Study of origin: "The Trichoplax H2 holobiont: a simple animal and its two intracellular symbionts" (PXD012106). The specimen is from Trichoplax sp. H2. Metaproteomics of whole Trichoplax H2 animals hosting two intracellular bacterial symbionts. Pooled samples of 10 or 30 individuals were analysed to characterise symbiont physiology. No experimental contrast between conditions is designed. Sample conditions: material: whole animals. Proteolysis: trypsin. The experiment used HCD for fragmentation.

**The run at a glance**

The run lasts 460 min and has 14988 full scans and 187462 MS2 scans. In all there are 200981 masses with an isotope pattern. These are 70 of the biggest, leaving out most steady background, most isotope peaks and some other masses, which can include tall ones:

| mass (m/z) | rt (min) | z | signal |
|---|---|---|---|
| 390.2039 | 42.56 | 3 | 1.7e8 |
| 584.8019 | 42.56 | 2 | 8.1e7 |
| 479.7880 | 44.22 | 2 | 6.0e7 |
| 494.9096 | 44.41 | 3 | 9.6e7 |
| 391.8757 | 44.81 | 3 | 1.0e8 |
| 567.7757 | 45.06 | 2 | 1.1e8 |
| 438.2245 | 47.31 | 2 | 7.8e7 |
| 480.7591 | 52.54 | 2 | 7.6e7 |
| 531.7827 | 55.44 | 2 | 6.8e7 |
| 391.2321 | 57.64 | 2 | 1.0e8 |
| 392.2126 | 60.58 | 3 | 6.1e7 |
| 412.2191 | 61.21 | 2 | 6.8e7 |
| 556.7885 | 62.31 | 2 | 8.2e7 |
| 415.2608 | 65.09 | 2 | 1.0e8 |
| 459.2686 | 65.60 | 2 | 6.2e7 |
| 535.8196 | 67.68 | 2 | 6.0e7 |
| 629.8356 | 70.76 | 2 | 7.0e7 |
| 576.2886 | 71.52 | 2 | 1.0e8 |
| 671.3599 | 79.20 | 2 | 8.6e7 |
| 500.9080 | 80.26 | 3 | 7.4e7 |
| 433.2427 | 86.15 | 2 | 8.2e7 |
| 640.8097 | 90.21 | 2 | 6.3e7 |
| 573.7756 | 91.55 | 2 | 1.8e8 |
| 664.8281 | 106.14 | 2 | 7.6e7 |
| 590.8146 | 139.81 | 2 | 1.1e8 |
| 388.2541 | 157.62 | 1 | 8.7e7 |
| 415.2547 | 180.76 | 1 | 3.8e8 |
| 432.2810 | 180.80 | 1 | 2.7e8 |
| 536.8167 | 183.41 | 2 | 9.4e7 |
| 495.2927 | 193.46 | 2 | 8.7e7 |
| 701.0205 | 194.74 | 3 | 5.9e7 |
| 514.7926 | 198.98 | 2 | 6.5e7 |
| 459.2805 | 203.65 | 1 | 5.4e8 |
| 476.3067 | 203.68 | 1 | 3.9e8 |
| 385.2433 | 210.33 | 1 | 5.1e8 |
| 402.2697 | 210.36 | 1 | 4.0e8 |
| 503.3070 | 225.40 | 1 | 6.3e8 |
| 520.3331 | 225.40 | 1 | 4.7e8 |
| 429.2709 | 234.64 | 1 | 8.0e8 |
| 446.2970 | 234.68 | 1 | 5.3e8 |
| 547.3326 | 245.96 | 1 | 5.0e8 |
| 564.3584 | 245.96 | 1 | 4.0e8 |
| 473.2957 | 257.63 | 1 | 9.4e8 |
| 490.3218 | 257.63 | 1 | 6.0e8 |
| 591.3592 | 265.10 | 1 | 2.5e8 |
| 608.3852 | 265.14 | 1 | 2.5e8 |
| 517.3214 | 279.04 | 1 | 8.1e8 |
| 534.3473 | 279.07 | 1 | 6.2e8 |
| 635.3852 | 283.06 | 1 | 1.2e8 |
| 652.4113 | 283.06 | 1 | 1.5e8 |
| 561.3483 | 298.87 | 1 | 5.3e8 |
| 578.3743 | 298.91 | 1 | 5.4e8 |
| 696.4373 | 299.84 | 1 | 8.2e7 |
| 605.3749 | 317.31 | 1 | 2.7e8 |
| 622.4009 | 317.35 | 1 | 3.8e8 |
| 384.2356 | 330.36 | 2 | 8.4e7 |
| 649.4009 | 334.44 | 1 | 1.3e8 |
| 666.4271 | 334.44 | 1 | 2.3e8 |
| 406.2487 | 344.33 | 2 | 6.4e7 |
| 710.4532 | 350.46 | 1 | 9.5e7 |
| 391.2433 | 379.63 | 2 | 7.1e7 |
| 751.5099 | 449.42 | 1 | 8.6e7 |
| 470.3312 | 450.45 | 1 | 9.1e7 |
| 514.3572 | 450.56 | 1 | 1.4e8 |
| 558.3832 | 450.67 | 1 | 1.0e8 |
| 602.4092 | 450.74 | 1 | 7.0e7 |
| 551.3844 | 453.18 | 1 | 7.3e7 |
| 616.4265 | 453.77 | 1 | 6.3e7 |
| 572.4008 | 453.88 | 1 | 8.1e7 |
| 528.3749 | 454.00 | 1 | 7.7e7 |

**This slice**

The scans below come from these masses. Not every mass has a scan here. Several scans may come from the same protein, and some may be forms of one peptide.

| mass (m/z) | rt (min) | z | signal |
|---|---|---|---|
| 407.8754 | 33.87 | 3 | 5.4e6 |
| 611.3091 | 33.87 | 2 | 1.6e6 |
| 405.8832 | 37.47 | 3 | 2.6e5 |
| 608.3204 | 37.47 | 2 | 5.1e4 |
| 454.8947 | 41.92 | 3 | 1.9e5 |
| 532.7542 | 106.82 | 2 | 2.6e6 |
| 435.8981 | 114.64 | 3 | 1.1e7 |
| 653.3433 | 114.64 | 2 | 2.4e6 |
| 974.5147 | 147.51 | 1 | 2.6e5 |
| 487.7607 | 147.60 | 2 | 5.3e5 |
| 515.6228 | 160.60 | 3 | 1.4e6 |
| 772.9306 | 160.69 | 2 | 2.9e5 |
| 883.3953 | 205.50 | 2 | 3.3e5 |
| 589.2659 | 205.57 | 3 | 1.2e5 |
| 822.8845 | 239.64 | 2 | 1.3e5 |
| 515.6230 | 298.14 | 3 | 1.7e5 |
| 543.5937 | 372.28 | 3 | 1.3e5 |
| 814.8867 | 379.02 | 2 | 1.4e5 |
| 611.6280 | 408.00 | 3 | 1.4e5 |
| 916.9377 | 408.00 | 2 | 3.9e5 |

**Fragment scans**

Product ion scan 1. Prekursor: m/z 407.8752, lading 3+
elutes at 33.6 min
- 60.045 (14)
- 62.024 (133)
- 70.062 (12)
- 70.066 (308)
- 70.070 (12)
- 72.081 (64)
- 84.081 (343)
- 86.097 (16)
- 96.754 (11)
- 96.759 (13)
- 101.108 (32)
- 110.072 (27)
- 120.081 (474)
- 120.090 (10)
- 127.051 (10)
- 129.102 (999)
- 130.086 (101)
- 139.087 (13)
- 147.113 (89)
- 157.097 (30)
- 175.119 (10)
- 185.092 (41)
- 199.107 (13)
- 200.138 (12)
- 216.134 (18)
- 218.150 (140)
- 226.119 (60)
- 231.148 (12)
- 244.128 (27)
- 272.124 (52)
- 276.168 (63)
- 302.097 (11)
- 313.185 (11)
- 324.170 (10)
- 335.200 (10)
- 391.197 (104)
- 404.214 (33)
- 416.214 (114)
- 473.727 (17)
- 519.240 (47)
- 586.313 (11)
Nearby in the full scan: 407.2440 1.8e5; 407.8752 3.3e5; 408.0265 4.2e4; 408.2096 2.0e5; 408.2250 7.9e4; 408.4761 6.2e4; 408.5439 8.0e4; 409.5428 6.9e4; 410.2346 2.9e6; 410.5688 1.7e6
Candidate: FKDPSKDGEAK
ID confidence: 99%
Alternative assignments: -
Source protein: H(+)-transporting two-sector ATPase (TRIADDRAFT_50246, B3RW75, Trichoplax adhaerens)
Marked peaks: 60.05 (S immonium) | 70.07 (P immonium) | 84.08 (K-NH3 immonium) | 101.11 (K immonium) | 120.08 (F immonium) | 129.10 (y1-H2O) | 130.09 (y1-NH3) | 147.11 (y1) | 157.10 (int. PS-CO) | 185.09 (int. PS) | 200.14 (y2-H2O) | 216.13 (int. SK) | 218.15 (y2) | 244.13 (int. KD) | 276.17 (b2) | 302.10 (int. DGE) | 313.19 (int. PSK) | 324.17 (y6++) | 391.20 (b3) | 404.21 (y4) | 416.21 (y8++) | 473.73 (y9++) | 519.24 (y5)

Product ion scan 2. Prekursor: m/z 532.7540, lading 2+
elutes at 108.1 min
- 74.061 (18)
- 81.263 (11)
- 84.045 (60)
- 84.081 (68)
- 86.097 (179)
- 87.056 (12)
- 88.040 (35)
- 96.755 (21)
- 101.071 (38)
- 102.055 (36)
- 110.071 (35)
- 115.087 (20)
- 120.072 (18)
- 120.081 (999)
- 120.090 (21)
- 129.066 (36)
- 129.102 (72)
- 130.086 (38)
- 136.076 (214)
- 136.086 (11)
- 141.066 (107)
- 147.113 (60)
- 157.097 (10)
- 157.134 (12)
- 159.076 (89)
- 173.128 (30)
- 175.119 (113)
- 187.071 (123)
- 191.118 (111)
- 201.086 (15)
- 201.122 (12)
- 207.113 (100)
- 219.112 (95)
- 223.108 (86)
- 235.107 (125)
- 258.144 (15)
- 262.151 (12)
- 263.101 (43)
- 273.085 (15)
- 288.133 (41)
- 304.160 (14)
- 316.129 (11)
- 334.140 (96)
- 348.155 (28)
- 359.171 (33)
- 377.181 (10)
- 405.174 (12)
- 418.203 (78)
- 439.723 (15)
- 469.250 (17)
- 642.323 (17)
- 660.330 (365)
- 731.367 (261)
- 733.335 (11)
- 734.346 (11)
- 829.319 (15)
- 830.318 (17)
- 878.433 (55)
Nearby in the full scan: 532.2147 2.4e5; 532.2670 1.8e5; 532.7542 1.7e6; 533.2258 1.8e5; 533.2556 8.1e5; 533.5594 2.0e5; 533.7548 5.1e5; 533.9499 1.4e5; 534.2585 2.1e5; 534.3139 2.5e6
Candidate: ADFAELNER
ID confidence: 99%
Alternative assignments: -
Source protein: H(+)-transporting two-sector ATPase (TRIADDRAFT_50246, B3RW75, Trichoplax adhaerens)
Marked peaks: 84.05 (E-H2O immonium) | 86.10 (L/I immonium) | 87.06 (N immonium) | 88.04 (D immonium) | 102.06 (E immonium) | 120.08 (F immonium) | 159.08 (a2) | 175.12 (y1) | 187.07 (b2) | 191.12 (int. FA-CO) | 201.09 (int. AE) | 219.11 (int. FA) | 235.11 (int. DF-CO) | 263.10 (int. DF) | 304.16 (y2) | 316.13 (b3-H2O) | 334.14 (b3) | 348.16 (int. FAE) | 377.18 (a4) | 405.17 (b4) | 418.20 (y3) | 439.72 (y7++) | 642.32 (y5-H2O) | 660.33 (y5) | 731.37 (y6) | 878.43 (y7)

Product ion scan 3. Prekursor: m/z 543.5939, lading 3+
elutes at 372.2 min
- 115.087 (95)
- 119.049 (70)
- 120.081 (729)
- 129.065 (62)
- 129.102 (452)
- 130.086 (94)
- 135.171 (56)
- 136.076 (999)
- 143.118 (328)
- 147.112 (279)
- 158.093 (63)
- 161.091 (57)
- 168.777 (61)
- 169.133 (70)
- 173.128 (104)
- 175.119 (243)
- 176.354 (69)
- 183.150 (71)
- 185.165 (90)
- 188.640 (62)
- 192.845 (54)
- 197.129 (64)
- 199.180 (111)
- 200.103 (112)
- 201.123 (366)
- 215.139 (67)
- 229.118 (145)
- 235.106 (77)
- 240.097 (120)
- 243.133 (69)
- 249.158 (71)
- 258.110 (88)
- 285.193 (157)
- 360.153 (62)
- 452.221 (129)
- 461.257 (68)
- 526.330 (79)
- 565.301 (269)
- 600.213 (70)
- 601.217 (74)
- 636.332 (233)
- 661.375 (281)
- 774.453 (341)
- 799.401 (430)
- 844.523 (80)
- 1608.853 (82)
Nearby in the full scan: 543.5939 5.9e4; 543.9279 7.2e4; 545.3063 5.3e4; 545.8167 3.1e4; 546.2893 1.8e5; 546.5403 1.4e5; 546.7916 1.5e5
Candidate: EQMNDVLYALSSMK
ID confidence: 90%
Alternative assignments: -
Source protein: H(+)-transporting two-sector ATPase (TRIADDRAFT_50246, B3RW75, Trichoplax adhaerens)
Marked peaks: 129.10 (y1-H2O) | 130.09 (y1-NH3) | 136.08 (Y immonium) | 147.11 (y1) | 240.10 (b2-H2O) | 258.11 (b2) | 452.22 (y4) | 565.30 (y5) | 600.21 (b5-H2O) | 636.33 (y6) | 799.40 (y7)

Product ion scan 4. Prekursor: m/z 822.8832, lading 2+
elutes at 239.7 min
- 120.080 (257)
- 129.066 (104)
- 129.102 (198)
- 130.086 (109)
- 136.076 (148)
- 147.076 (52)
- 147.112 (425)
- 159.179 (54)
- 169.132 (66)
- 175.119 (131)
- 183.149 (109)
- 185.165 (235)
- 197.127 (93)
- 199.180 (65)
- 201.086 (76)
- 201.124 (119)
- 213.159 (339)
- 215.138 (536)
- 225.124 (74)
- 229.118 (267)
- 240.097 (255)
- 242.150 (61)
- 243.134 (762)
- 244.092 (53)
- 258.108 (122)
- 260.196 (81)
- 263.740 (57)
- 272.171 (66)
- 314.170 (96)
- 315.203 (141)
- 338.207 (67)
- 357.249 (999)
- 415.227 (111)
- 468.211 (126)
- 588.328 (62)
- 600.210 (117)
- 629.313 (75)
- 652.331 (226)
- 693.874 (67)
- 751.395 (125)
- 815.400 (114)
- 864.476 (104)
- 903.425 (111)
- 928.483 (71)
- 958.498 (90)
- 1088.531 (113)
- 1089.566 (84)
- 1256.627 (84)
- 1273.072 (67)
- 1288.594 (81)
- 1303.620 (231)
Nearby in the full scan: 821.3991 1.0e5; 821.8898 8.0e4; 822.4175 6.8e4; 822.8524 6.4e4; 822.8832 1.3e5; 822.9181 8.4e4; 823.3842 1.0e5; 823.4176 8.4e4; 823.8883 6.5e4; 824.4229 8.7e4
Against scan 3, the neutral mass is about 15.99 Da heavier. The peaks in common include that scan's b2 and y1. Moved by the same mass: scan 3's y4 to 468.21, y6 to 652.33, y7 to 815.40.
Candidate: EQMNDVLYALSSM[Oxidation]K
ID confidence: 99%
Alternative assignments: -
Source protein: H(+)-transporting two-sector ATPase (TRIADDRAFT_50246, B3RW75, Trichoplax adhaerens)
Marked peaks: 129.10 (y1-H2O) | 130.09 (y1-NH3) | 136.08 (Y immonium) | 147.11 (y1) | 240.10 (b2-H2O) | 258.11 (b2) | 468.21 (y4) | 600.21 (b5-H2O) | 652.33 (y6) | 751.40 (y7-CH4SO) | 815.40 (y7) | 864.48 (y8-CH4SO) | 928.48 (y8) | 1256.63 (y11)

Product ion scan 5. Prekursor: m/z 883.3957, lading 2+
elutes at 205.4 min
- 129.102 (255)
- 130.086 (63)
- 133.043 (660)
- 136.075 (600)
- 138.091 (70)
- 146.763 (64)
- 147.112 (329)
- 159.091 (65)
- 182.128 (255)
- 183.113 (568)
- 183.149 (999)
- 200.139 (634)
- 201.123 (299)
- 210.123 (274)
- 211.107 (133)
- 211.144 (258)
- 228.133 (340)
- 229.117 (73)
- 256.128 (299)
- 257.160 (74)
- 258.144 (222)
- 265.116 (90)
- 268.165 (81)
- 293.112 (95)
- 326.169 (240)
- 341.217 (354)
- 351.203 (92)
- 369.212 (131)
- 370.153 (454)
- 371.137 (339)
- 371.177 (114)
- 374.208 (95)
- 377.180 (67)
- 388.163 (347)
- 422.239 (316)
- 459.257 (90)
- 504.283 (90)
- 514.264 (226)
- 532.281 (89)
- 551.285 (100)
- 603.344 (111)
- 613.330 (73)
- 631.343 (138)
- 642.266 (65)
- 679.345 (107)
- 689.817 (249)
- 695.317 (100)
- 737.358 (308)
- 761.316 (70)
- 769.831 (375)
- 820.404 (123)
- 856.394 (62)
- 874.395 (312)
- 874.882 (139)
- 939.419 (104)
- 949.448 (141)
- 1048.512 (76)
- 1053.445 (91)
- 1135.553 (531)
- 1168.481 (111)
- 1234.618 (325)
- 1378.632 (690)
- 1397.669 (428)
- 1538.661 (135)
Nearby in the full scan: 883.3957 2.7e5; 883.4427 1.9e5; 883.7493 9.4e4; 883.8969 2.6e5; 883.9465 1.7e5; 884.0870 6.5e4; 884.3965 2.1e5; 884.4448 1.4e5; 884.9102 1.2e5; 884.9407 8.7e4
Candidate: QVC[Carbamidomethyl]PLDNSDWEFQK
ID confidence: 99%
Alternative assignments: -
Source protein: Ring box protein 1 (TRIADDRAFT_50330, B3RWG1, Trichoplax adhaerens)
Marked peaks: 129.10 (y1-H2O) | 130.09 (y1-NH3) | 133.04 (C(cam) immonium) | 147.11 (y1) | 159.09 (W immonium) | 183.15 (int. PL-CO) | 200.14 (a2) | 201.12 (int. LD-CO) | 210.12 (b2-H2O) | 211.11 (b2-NH3) | 211.14 (int. PL) | 228.13 (b2) | 229.12 (int. LD) | 257.16 (y2-H2O) | 258.14 (y2-NH3) | 326.17 (int. PLD) | 370.15 (b3-H2O) | 371.14 (b3-NH3) | 371.18 (int. C[Carbamidomethyl]PL) | 388.16 (b3) | 422.24 (y3) | 551.29 (y4) | 689.82 (y11++) | 695.32 (b6-H2O) | 737.36 (y5) | 761.32 (y12-NH3++) | 769.83 (y12++) | 874.40 (parent-H2O++) | 874.88 (parent-NH3++) | 939.42 (y7) | 1053.45 (y8) | 1168.48 (y9) | 1378.63 (y11) | 1538.66 (y12)
Probable co-eluting peptide: TGPIYVSVESSEQLEK, 2+, precursor 883.44. Ions: 256.13 (b3) | 369.21 (b4) | 631.34 (b6) | 820.40 (y7) | 949.45 (y8) | 1048.51 (y9) | 1135.55 (y10) | 1234.62 (y11) | 1397.67 (y12)

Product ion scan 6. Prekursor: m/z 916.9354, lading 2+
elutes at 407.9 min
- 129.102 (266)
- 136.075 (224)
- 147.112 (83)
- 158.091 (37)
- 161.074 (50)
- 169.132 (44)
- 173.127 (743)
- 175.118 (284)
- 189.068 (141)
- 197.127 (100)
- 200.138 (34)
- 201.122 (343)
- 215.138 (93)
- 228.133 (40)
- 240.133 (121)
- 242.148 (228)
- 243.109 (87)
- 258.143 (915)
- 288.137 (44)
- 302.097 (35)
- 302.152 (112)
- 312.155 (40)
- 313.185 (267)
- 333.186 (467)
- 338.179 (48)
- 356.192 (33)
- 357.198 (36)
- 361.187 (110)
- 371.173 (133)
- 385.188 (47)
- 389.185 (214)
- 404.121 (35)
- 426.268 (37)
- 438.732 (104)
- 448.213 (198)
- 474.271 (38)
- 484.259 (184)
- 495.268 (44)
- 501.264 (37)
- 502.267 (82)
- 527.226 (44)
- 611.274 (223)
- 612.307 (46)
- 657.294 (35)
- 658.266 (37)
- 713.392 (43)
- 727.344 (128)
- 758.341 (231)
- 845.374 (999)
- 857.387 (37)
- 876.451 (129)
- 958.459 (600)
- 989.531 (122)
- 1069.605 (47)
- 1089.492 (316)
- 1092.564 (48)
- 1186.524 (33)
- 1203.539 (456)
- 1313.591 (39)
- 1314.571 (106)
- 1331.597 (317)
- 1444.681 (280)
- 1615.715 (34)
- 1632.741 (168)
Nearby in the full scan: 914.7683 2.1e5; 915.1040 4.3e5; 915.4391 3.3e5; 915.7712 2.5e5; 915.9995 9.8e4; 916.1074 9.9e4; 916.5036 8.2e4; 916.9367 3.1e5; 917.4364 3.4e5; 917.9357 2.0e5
Candidate: TVGMLQNMISFYDSAR
ID confidence: 99%
Alternative assignments: -
Source protein: H(+)-transporting two-sector ATPase (TRIADDRAFT_50246, B3RW75, Trichoplax adhaerens)
Marked peaks: 136.08 (Y immonium) | 158.09 (y1-NH3) | 161.07 (int. GM-CO) | 173.13 (a2) | 175.12 (y1) | 189.07 (int. GM) | 201.12 (b2) | 240.13 (b3-H2O) | 242.15 (int. LQ) | 243.11 (int. QN) | 258.14 (b3) | 288.14 (int. VGM) | 302.15 (int. GML) | 333.19 (y3) | 356.19 (int. LQN) | 361.19 (a4) | 371.17 (b4-H2O) | 389.19 (b4) | 448.21 (y4) | 474.27 (a5) | 484.26 (b5-H2O) | 502.27 (b5) | 611.27 (y5) | 657.29 (y11-H2O++) | 727.34 (b7-NH3) | 758.34 (y6) | 845.37 (y7) | 958.46 (y8) | 1089.49 (y9) | 1186.52 (y10-NH3) | 1203.54 (y10) | 1313.59 (y11-H2O) | 1314.57 (y11-NH3) | 1331.60 (y11) | 1444.68 (y12) | 1615.72 (y14-NH3) | 1632.74 (y14)

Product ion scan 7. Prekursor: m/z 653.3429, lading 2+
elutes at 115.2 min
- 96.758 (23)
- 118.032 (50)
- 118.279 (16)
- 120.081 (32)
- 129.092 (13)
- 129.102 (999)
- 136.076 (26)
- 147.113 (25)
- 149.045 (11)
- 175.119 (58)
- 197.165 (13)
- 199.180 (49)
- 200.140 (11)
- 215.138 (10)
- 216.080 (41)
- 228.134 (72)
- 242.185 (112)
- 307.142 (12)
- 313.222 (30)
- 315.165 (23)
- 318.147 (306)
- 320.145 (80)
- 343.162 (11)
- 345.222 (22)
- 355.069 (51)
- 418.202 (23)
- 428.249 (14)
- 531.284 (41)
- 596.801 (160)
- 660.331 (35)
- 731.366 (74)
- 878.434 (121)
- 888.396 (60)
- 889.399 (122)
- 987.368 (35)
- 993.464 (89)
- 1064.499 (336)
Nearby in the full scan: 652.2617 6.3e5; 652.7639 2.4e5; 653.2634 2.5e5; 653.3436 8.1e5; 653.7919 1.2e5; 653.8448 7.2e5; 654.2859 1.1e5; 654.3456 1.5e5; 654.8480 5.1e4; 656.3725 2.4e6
Compared with scan 2, the neutral mass is about 241.18 Da heavier. The peaks in common include scan 2's y1, y3, y5, y6 and y7. Shifted by that mass: scan 2's b2 to 428.25 (b4 here).
Candidate: IKADFAELNER
ID confidence: 99%
Alternative assignments: -
Source protein: H(+)-transporting two-sector ATPase (TRIADDRAFT_50246, B3RW75, Trichoplax adhaerens)
Marked peaks: 120.08 (F immonium) | 175.12 (y1) | 242.19 (b2) | 313.22 (b3) | 315.17 (b6-NH3++) | 418.20 (y3) | 428.25 (b4) | 531.28 (y4) | 596.80 (y10++) | 660.33 (y5) | 731.37 (y6) | 878.43 (y7) | 993.46 (y8) | 1064.50 (y9)

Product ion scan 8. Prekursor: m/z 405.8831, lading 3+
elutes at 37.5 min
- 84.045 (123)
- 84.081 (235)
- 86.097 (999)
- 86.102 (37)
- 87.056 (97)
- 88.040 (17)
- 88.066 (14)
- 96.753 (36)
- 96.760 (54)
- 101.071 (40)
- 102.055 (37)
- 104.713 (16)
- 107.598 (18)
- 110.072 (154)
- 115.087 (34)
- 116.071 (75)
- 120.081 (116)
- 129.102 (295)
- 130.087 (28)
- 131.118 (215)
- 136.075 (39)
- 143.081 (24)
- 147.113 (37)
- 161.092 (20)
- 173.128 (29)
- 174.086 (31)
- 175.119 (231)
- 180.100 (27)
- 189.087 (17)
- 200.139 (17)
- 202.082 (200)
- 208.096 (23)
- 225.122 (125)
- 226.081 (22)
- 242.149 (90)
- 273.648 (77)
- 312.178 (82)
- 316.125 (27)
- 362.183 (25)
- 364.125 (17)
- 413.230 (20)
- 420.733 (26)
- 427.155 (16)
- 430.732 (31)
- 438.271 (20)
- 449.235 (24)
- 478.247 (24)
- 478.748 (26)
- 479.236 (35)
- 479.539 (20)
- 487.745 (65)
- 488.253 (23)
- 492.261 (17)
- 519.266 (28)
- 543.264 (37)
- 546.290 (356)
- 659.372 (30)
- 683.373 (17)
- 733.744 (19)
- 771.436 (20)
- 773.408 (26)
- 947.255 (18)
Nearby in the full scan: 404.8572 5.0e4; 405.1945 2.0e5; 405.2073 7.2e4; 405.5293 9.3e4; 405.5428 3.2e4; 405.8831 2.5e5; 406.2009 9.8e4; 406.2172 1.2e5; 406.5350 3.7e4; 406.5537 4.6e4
Candidate: LQNSNLPHHR
ID confidence: 99%
Alternative assignments: -
Source protein: TAP42-like protein (TRIADDRAFT_32305, B3SAI4, Trichoplax adhaerens)
Marked peaks: 84.05 (Q-NH3 immonium) | 86.10 (L/I immonium) | 87.06 (N immonium) | 101.07 (Q immonium) | 110.07 (H immonium) | 174.09 (int. NS-CO) | 175.12 (y1) | 202.08 (int. NS) | 225.12 (y3++) | 242.15 (b2) | 273.65 (y4++) | 312.18 (y2) | 316.13 (int. NSN) | 430.73 (y7++) | 449.24 (y3) | 478.75 (y8-H2O++) | 479.24 (y8-NH3++) | 487.75 (y8++) | 543.26 (y9-NH3++) | 546.29 (y4) | 659.37 (y5) | 773.41 (y6)

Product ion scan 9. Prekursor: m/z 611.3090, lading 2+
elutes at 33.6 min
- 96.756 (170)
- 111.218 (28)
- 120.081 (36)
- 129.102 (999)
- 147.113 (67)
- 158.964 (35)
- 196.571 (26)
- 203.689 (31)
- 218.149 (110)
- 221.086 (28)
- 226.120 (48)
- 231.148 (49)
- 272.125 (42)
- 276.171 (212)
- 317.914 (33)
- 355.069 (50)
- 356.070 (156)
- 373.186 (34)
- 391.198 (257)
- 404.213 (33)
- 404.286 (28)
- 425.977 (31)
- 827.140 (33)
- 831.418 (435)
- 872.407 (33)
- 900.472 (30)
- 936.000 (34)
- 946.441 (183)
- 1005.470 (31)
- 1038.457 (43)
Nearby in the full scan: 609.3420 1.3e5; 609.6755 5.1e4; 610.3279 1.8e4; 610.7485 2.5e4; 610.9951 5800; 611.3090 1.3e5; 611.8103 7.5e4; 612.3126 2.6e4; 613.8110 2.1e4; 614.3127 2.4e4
Same neutral mass as scan 1, at another charge and at about the same time. The peaks in common include scan 1's b2, b3, y1, y2 and y4.
Candidate: FKDPSKDGEAK
ID confidence: 99%
Alternative assignments: -
Source protein: H(+)-transporting two-sector ATPase (TRIADDRAFT_50246, B3RW75, Trichoplax adhaerens)
Marked peaks: 120.08 (F immonium) | 129.10 (y1-H2O) | 147.11 (y1) | 218.15 (y2) | 276.17 (b2) | 373.19 (b3-H2O) | 391.20 (b3) | 404.21 (y4) | 831.42 (y8) | 946.44 (y9)

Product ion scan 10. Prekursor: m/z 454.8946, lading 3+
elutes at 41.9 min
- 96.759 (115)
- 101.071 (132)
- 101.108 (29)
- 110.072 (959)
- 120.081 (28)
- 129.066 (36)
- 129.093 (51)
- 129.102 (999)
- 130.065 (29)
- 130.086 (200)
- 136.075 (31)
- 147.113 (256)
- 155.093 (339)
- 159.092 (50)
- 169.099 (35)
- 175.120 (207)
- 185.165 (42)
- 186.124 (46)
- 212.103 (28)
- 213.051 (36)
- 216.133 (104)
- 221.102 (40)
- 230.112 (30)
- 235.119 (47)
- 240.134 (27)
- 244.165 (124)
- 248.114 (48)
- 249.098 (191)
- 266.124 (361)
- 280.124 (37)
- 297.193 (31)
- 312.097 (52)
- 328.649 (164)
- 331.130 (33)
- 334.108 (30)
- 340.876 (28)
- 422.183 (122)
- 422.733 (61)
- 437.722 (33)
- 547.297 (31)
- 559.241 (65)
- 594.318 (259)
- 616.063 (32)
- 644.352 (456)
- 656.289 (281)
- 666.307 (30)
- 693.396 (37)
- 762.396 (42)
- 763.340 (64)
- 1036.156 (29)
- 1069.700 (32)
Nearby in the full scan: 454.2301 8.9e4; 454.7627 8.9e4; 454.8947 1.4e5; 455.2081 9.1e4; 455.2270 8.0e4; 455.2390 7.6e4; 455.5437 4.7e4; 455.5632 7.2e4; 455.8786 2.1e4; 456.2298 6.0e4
Candidate: HQVTQLPHSC[Carbamidomethyl]R
ID confidence: 99%
Alternative assignments: -
Source protein: Uncharacterized protein (TRIADDRAFT_59989, B3S702, Trichoplax adhaerens)
Marked peaks: 101.07 (Q immonium) | 110.07 (H immonium) | 175.12 (y1) | 248.11 (b2-H2O) | 249.10 (b2-NH3) | 266.12 (b2) | 280.12 (y4++) | 328.65 (y5++) | 422.18 (y3) | 559.24 (y4) | 656.29 (y5)

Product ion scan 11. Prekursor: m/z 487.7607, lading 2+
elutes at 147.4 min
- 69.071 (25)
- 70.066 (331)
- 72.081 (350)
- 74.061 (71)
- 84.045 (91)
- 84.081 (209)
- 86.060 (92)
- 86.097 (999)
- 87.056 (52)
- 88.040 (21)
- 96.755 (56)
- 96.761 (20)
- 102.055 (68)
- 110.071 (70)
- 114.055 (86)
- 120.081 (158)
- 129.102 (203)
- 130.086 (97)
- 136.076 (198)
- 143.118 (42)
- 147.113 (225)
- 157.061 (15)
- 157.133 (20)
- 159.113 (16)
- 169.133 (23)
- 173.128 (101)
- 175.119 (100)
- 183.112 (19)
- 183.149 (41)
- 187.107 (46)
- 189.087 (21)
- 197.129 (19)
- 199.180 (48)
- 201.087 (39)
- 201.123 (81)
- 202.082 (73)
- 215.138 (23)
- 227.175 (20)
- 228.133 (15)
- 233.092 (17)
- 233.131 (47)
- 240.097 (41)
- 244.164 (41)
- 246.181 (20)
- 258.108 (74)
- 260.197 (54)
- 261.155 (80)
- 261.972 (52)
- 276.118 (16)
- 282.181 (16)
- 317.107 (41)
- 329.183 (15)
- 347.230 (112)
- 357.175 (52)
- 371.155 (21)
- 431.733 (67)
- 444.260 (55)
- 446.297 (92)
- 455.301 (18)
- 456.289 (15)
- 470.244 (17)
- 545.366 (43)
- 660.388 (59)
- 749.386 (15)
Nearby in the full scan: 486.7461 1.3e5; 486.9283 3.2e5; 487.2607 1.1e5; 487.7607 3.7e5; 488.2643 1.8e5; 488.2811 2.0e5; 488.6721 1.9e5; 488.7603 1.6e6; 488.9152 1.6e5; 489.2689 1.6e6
Candidate: [Acetyl]-ASNDVVSIK
ID confidence: 99%
Alternative assignments: -
Source protein: Ring box protein 1 (TRIADDRAFT_50330, B3RWG1, Trichoplax adhaerens)
Marked peaks: 72.08 (V immonium) | 84.08 (K-NH3 immonium) | 86.06 (a1) | 86.10 (L/I immonium) | 87.06 (N immonium) | 88.04 (D immonium) | 114.06 (b1) | 129.10 (y1-H2O) | 130.09 (y1-NH3) | 147.11 (y1) | 159.11 (int. VS-CO) | 173.13 (int. SI-CO) | 183.11 (int. SI-H2O) | 187.11 (int. VS) | 201.09 (b2) | 201.12 (int. SI) | 202.08 (int. SN) | 215.14 (y4-NH3++) | 260.20 (y2) | 317.11 (int. SND) | 347.23 (y3) | 446.30 (y4) | 545.37 (y5) | 660.39 (y6)

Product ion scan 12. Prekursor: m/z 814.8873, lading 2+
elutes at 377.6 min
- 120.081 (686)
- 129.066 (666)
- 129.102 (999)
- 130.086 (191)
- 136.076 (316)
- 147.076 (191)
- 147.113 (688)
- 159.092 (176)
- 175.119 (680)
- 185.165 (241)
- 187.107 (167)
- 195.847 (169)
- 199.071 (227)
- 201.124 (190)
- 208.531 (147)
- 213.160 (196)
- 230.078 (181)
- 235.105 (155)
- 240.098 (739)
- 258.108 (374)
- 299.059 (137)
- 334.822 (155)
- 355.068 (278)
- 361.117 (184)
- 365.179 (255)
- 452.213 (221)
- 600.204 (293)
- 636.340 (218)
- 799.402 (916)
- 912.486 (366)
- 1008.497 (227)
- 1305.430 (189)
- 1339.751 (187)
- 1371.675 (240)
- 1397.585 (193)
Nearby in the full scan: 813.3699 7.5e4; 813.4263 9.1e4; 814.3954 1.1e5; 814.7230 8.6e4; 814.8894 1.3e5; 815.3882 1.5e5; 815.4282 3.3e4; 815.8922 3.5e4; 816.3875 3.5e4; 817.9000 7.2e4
The same neutral mass as scan 3, at another charge, but 5 min later. Shared peaks include that scan's b2, y1, y4, y6 and y7.
Candidate: EQMNDVLYALSSMK
ID confidence: 99%
Alternative assignments: -
Source protein: H(+)-transporting two-sector ATPase (TRIADDRAFT_50246, B3RW75, Trichoplax adhaerens)
Marked peaks: 129.10 (y1-H2O) | 130.09 (y1-NH3) | 136.08 (Y immonium) | 147.11 (y1) | 185.17 (int. VL-CO) | 201.12 (int. LS) | 213.16 (int. VL) | 230.08 (int. ND) | 240.10 (b2-H2O) | 258.11 (b2) | 361.12 (int. MND) | 365.18 (y3) | 452.21 (y4) | 600.20 (b5-H2O) | 636.34 (y6) | 799.40 (y7) | 912.49 (y8) | 1371.68 (y12)

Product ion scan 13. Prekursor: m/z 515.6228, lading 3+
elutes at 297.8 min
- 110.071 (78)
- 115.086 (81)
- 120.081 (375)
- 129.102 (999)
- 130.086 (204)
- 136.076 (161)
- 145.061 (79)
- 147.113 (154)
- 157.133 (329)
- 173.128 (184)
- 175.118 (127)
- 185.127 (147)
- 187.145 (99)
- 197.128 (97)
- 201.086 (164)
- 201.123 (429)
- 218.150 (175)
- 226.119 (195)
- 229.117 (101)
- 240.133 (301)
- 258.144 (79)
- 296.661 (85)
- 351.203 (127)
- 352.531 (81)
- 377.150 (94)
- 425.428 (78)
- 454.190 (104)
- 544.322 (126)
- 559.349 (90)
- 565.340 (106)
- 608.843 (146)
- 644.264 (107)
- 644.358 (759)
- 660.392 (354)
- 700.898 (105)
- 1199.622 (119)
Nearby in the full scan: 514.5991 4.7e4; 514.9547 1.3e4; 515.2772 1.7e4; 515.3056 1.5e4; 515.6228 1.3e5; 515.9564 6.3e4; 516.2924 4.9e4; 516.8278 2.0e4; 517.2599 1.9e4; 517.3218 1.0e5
Candidate: GSLAEADKITLEVAK
ID confidence: 99%
Alternative assignments: -
Source protein: H(+)-transporting two-sector ATPase (TRIADDRAFT_50246, B3RW75, Trichoplax adhaerens)
Marked peaks: 129.10 (y1-H2O) | 130.09 (y1-NH3) | 145.06 (b2) | 147.11 (y1) | 157.13 (int. LA-CO) | 185.13 (int. LA) | 201.09 (int. AE) | 201.12 (y2-NH3) | 218.15 (y2) | 229.12 (int. EV) | 240.13 (b3-H2O) | 258.14 (b3) | 544.32 (y10++) | 559.35 (y5) | 608.84 (y11++) | 644.36 (y12++) | 660.39 (y6) | 700.90 (y13++)

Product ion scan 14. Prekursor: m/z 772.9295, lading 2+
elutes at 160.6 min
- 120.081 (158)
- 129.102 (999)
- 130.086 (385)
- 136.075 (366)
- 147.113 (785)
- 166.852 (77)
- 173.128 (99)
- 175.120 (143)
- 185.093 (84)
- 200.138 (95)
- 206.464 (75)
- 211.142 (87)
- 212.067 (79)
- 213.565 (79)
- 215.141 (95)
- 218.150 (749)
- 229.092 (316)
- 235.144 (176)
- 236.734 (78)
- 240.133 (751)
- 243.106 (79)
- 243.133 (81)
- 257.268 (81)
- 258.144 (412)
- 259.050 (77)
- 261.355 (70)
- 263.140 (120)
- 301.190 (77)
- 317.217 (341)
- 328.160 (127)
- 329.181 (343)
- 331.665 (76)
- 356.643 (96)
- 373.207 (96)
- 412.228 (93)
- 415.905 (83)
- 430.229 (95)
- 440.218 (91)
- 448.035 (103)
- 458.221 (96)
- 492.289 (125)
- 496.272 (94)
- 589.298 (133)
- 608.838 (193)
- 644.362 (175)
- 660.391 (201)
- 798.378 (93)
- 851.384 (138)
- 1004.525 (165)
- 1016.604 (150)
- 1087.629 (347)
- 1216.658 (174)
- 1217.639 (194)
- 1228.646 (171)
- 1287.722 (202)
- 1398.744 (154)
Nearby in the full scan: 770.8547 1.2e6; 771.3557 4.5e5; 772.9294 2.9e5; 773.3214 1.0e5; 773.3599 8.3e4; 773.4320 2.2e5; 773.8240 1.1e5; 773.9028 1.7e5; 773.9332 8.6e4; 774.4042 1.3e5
The same neutral mass as scan 13, at another charge, but 137 min earlier. Shared peaks include that scan's b3, y1, y2, y6, y11++ and y12++.
Candidate: GSLAEADKITLEVAK
ID confidence: 99%
Alternative assignments: -
Source protein: H(+)-transporting two-sector ATPase (TRIADDRAFT_50246, B3RW75, Trichoplax adhaerens)
Marked peaks: 129.10 (y1-H2O) | 130.09 (y1-NH3) | 147.11 (y1) | 200.14 (y2-H2O) | 215.14 (int. IT) | 218.15 (y2) | 240.13 (b3-H2O) | 243.13 (int. LE) | 258.14 (b3) | 317.22 (y3) | 329.18 (b4) | 430.23 (a5) | 440.22 (b5-H2O) | 458.22 (b5) | 608.84 (y11++) | 644.36 (y12++) | 660.39 (y6) | 1016.60 (y9) | 1087.63 (y10) | 1216.66 (y11) | 1228.65 (b12) | 1287.72 (y12) | 1398.74 (b14)

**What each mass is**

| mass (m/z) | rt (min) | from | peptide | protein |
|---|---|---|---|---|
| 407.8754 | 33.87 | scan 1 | FKDPSKDGEAK | H(+)-transporting two-sector ATPase (B3RW75) |
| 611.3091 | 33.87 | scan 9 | FKDPSKDGEAK | H(+)-transporting two-sector ATPase (B3RW75) |
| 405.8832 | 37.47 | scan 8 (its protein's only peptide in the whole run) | LQNSNLPHHR | TAP42-like protein (B3SAI4) (rests on one peptide) |
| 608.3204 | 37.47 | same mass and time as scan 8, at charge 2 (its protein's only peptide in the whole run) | LQNSNLPHHR | TAP42-like protein (B3SAI4) (rests on one peptide) |
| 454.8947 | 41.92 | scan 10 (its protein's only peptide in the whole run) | HQVTQLPHSC[Carbamidomethyl]R | Uncharacterized protein (B3S702) (rests on one peptide) |
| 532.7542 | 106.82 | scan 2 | ADFAELNER | H(+)-transporting two-sector ATPase (B3RW75) |
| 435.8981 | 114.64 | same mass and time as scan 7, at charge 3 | IKADFAELNER | H(+)-transporting two-sector ATPase (B3RW75) |
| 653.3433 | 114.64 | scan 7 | IKADFAELNER | H(+)-transporting two-sector ATPase (B3RW75) |
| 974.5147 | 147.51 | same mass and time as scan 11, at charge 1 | [Acetyl]-ASNDVVSIK | Ring box protein 1 (B3RWG1) |
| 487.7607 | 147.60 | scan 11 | [Acetyl]-ASNDVVSIK | Ring box protein 1 (B3RWG1) |
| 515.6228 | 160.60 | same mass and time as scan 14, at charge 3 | GSLAEADKITLEVAK | H(+)-transporting two-sector ATPase (B3RW75) |
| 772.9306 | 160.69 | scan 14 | GSLAEADKITLEVAK | H(+)-transporting two-sector ATPase (B3RW75) |
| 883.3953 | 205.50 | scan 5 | QVC[Carbamidomethyl]PLDNSDWEFQK | Ring box protein 1 (B3RWG1) |
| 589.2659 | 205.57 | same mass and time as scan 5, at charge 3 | QVC[Carbamidomethyl]PLDNSDWEFQK | Ring box protein 1 (B3RWG1) |
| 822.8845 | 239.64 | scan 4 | EQMNDVLYALSSM[Oxidation]K | H(+)-transporting two-sector ATPase (B3RW75) |
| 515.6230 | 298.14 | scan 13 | GSLAEADKITLEVAK | H(+)-transporting two-sector ATPase (B3RW75) |
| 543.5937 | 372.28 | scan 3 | EQMNDVLYALSSMK | H(+)-transporting two-sector ATPase (B3RW75) |
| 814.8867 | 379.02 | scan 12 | EQMNDVLYALSSMK | H(+)-transporting two-sector ATPase (B3RW75) |
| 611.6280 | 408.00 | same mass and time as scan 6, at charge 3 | TVGMLQNMISFYDSAR | H(+)-transporting two-sector ATPase (B3RW75) |
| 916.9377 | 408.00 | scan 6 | TVGMLQNMISFYDSAR | H(+)-transporting two-sector ATPase (B3RW75) |

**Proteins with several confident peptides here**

- Scans 1, 2, 3, 4, 6, 7, 9, 12, 13 and 14: 6 peptides of H(+)-transporting two-sector ATPase (TRIADDRAFT_50246, B3RW75, Trichoplax adhaerens). These scans cover residues 479-493, 517-532 and 552-587 of its 597 residues.
- Scans 5 and 11: 2 peptides of Ring box protein 1 (TRIADDRAFT_50330, B3RWG1, Trichoplax adhaerens). These scans cover residues 2-10 and 86-99 of its 99 residues.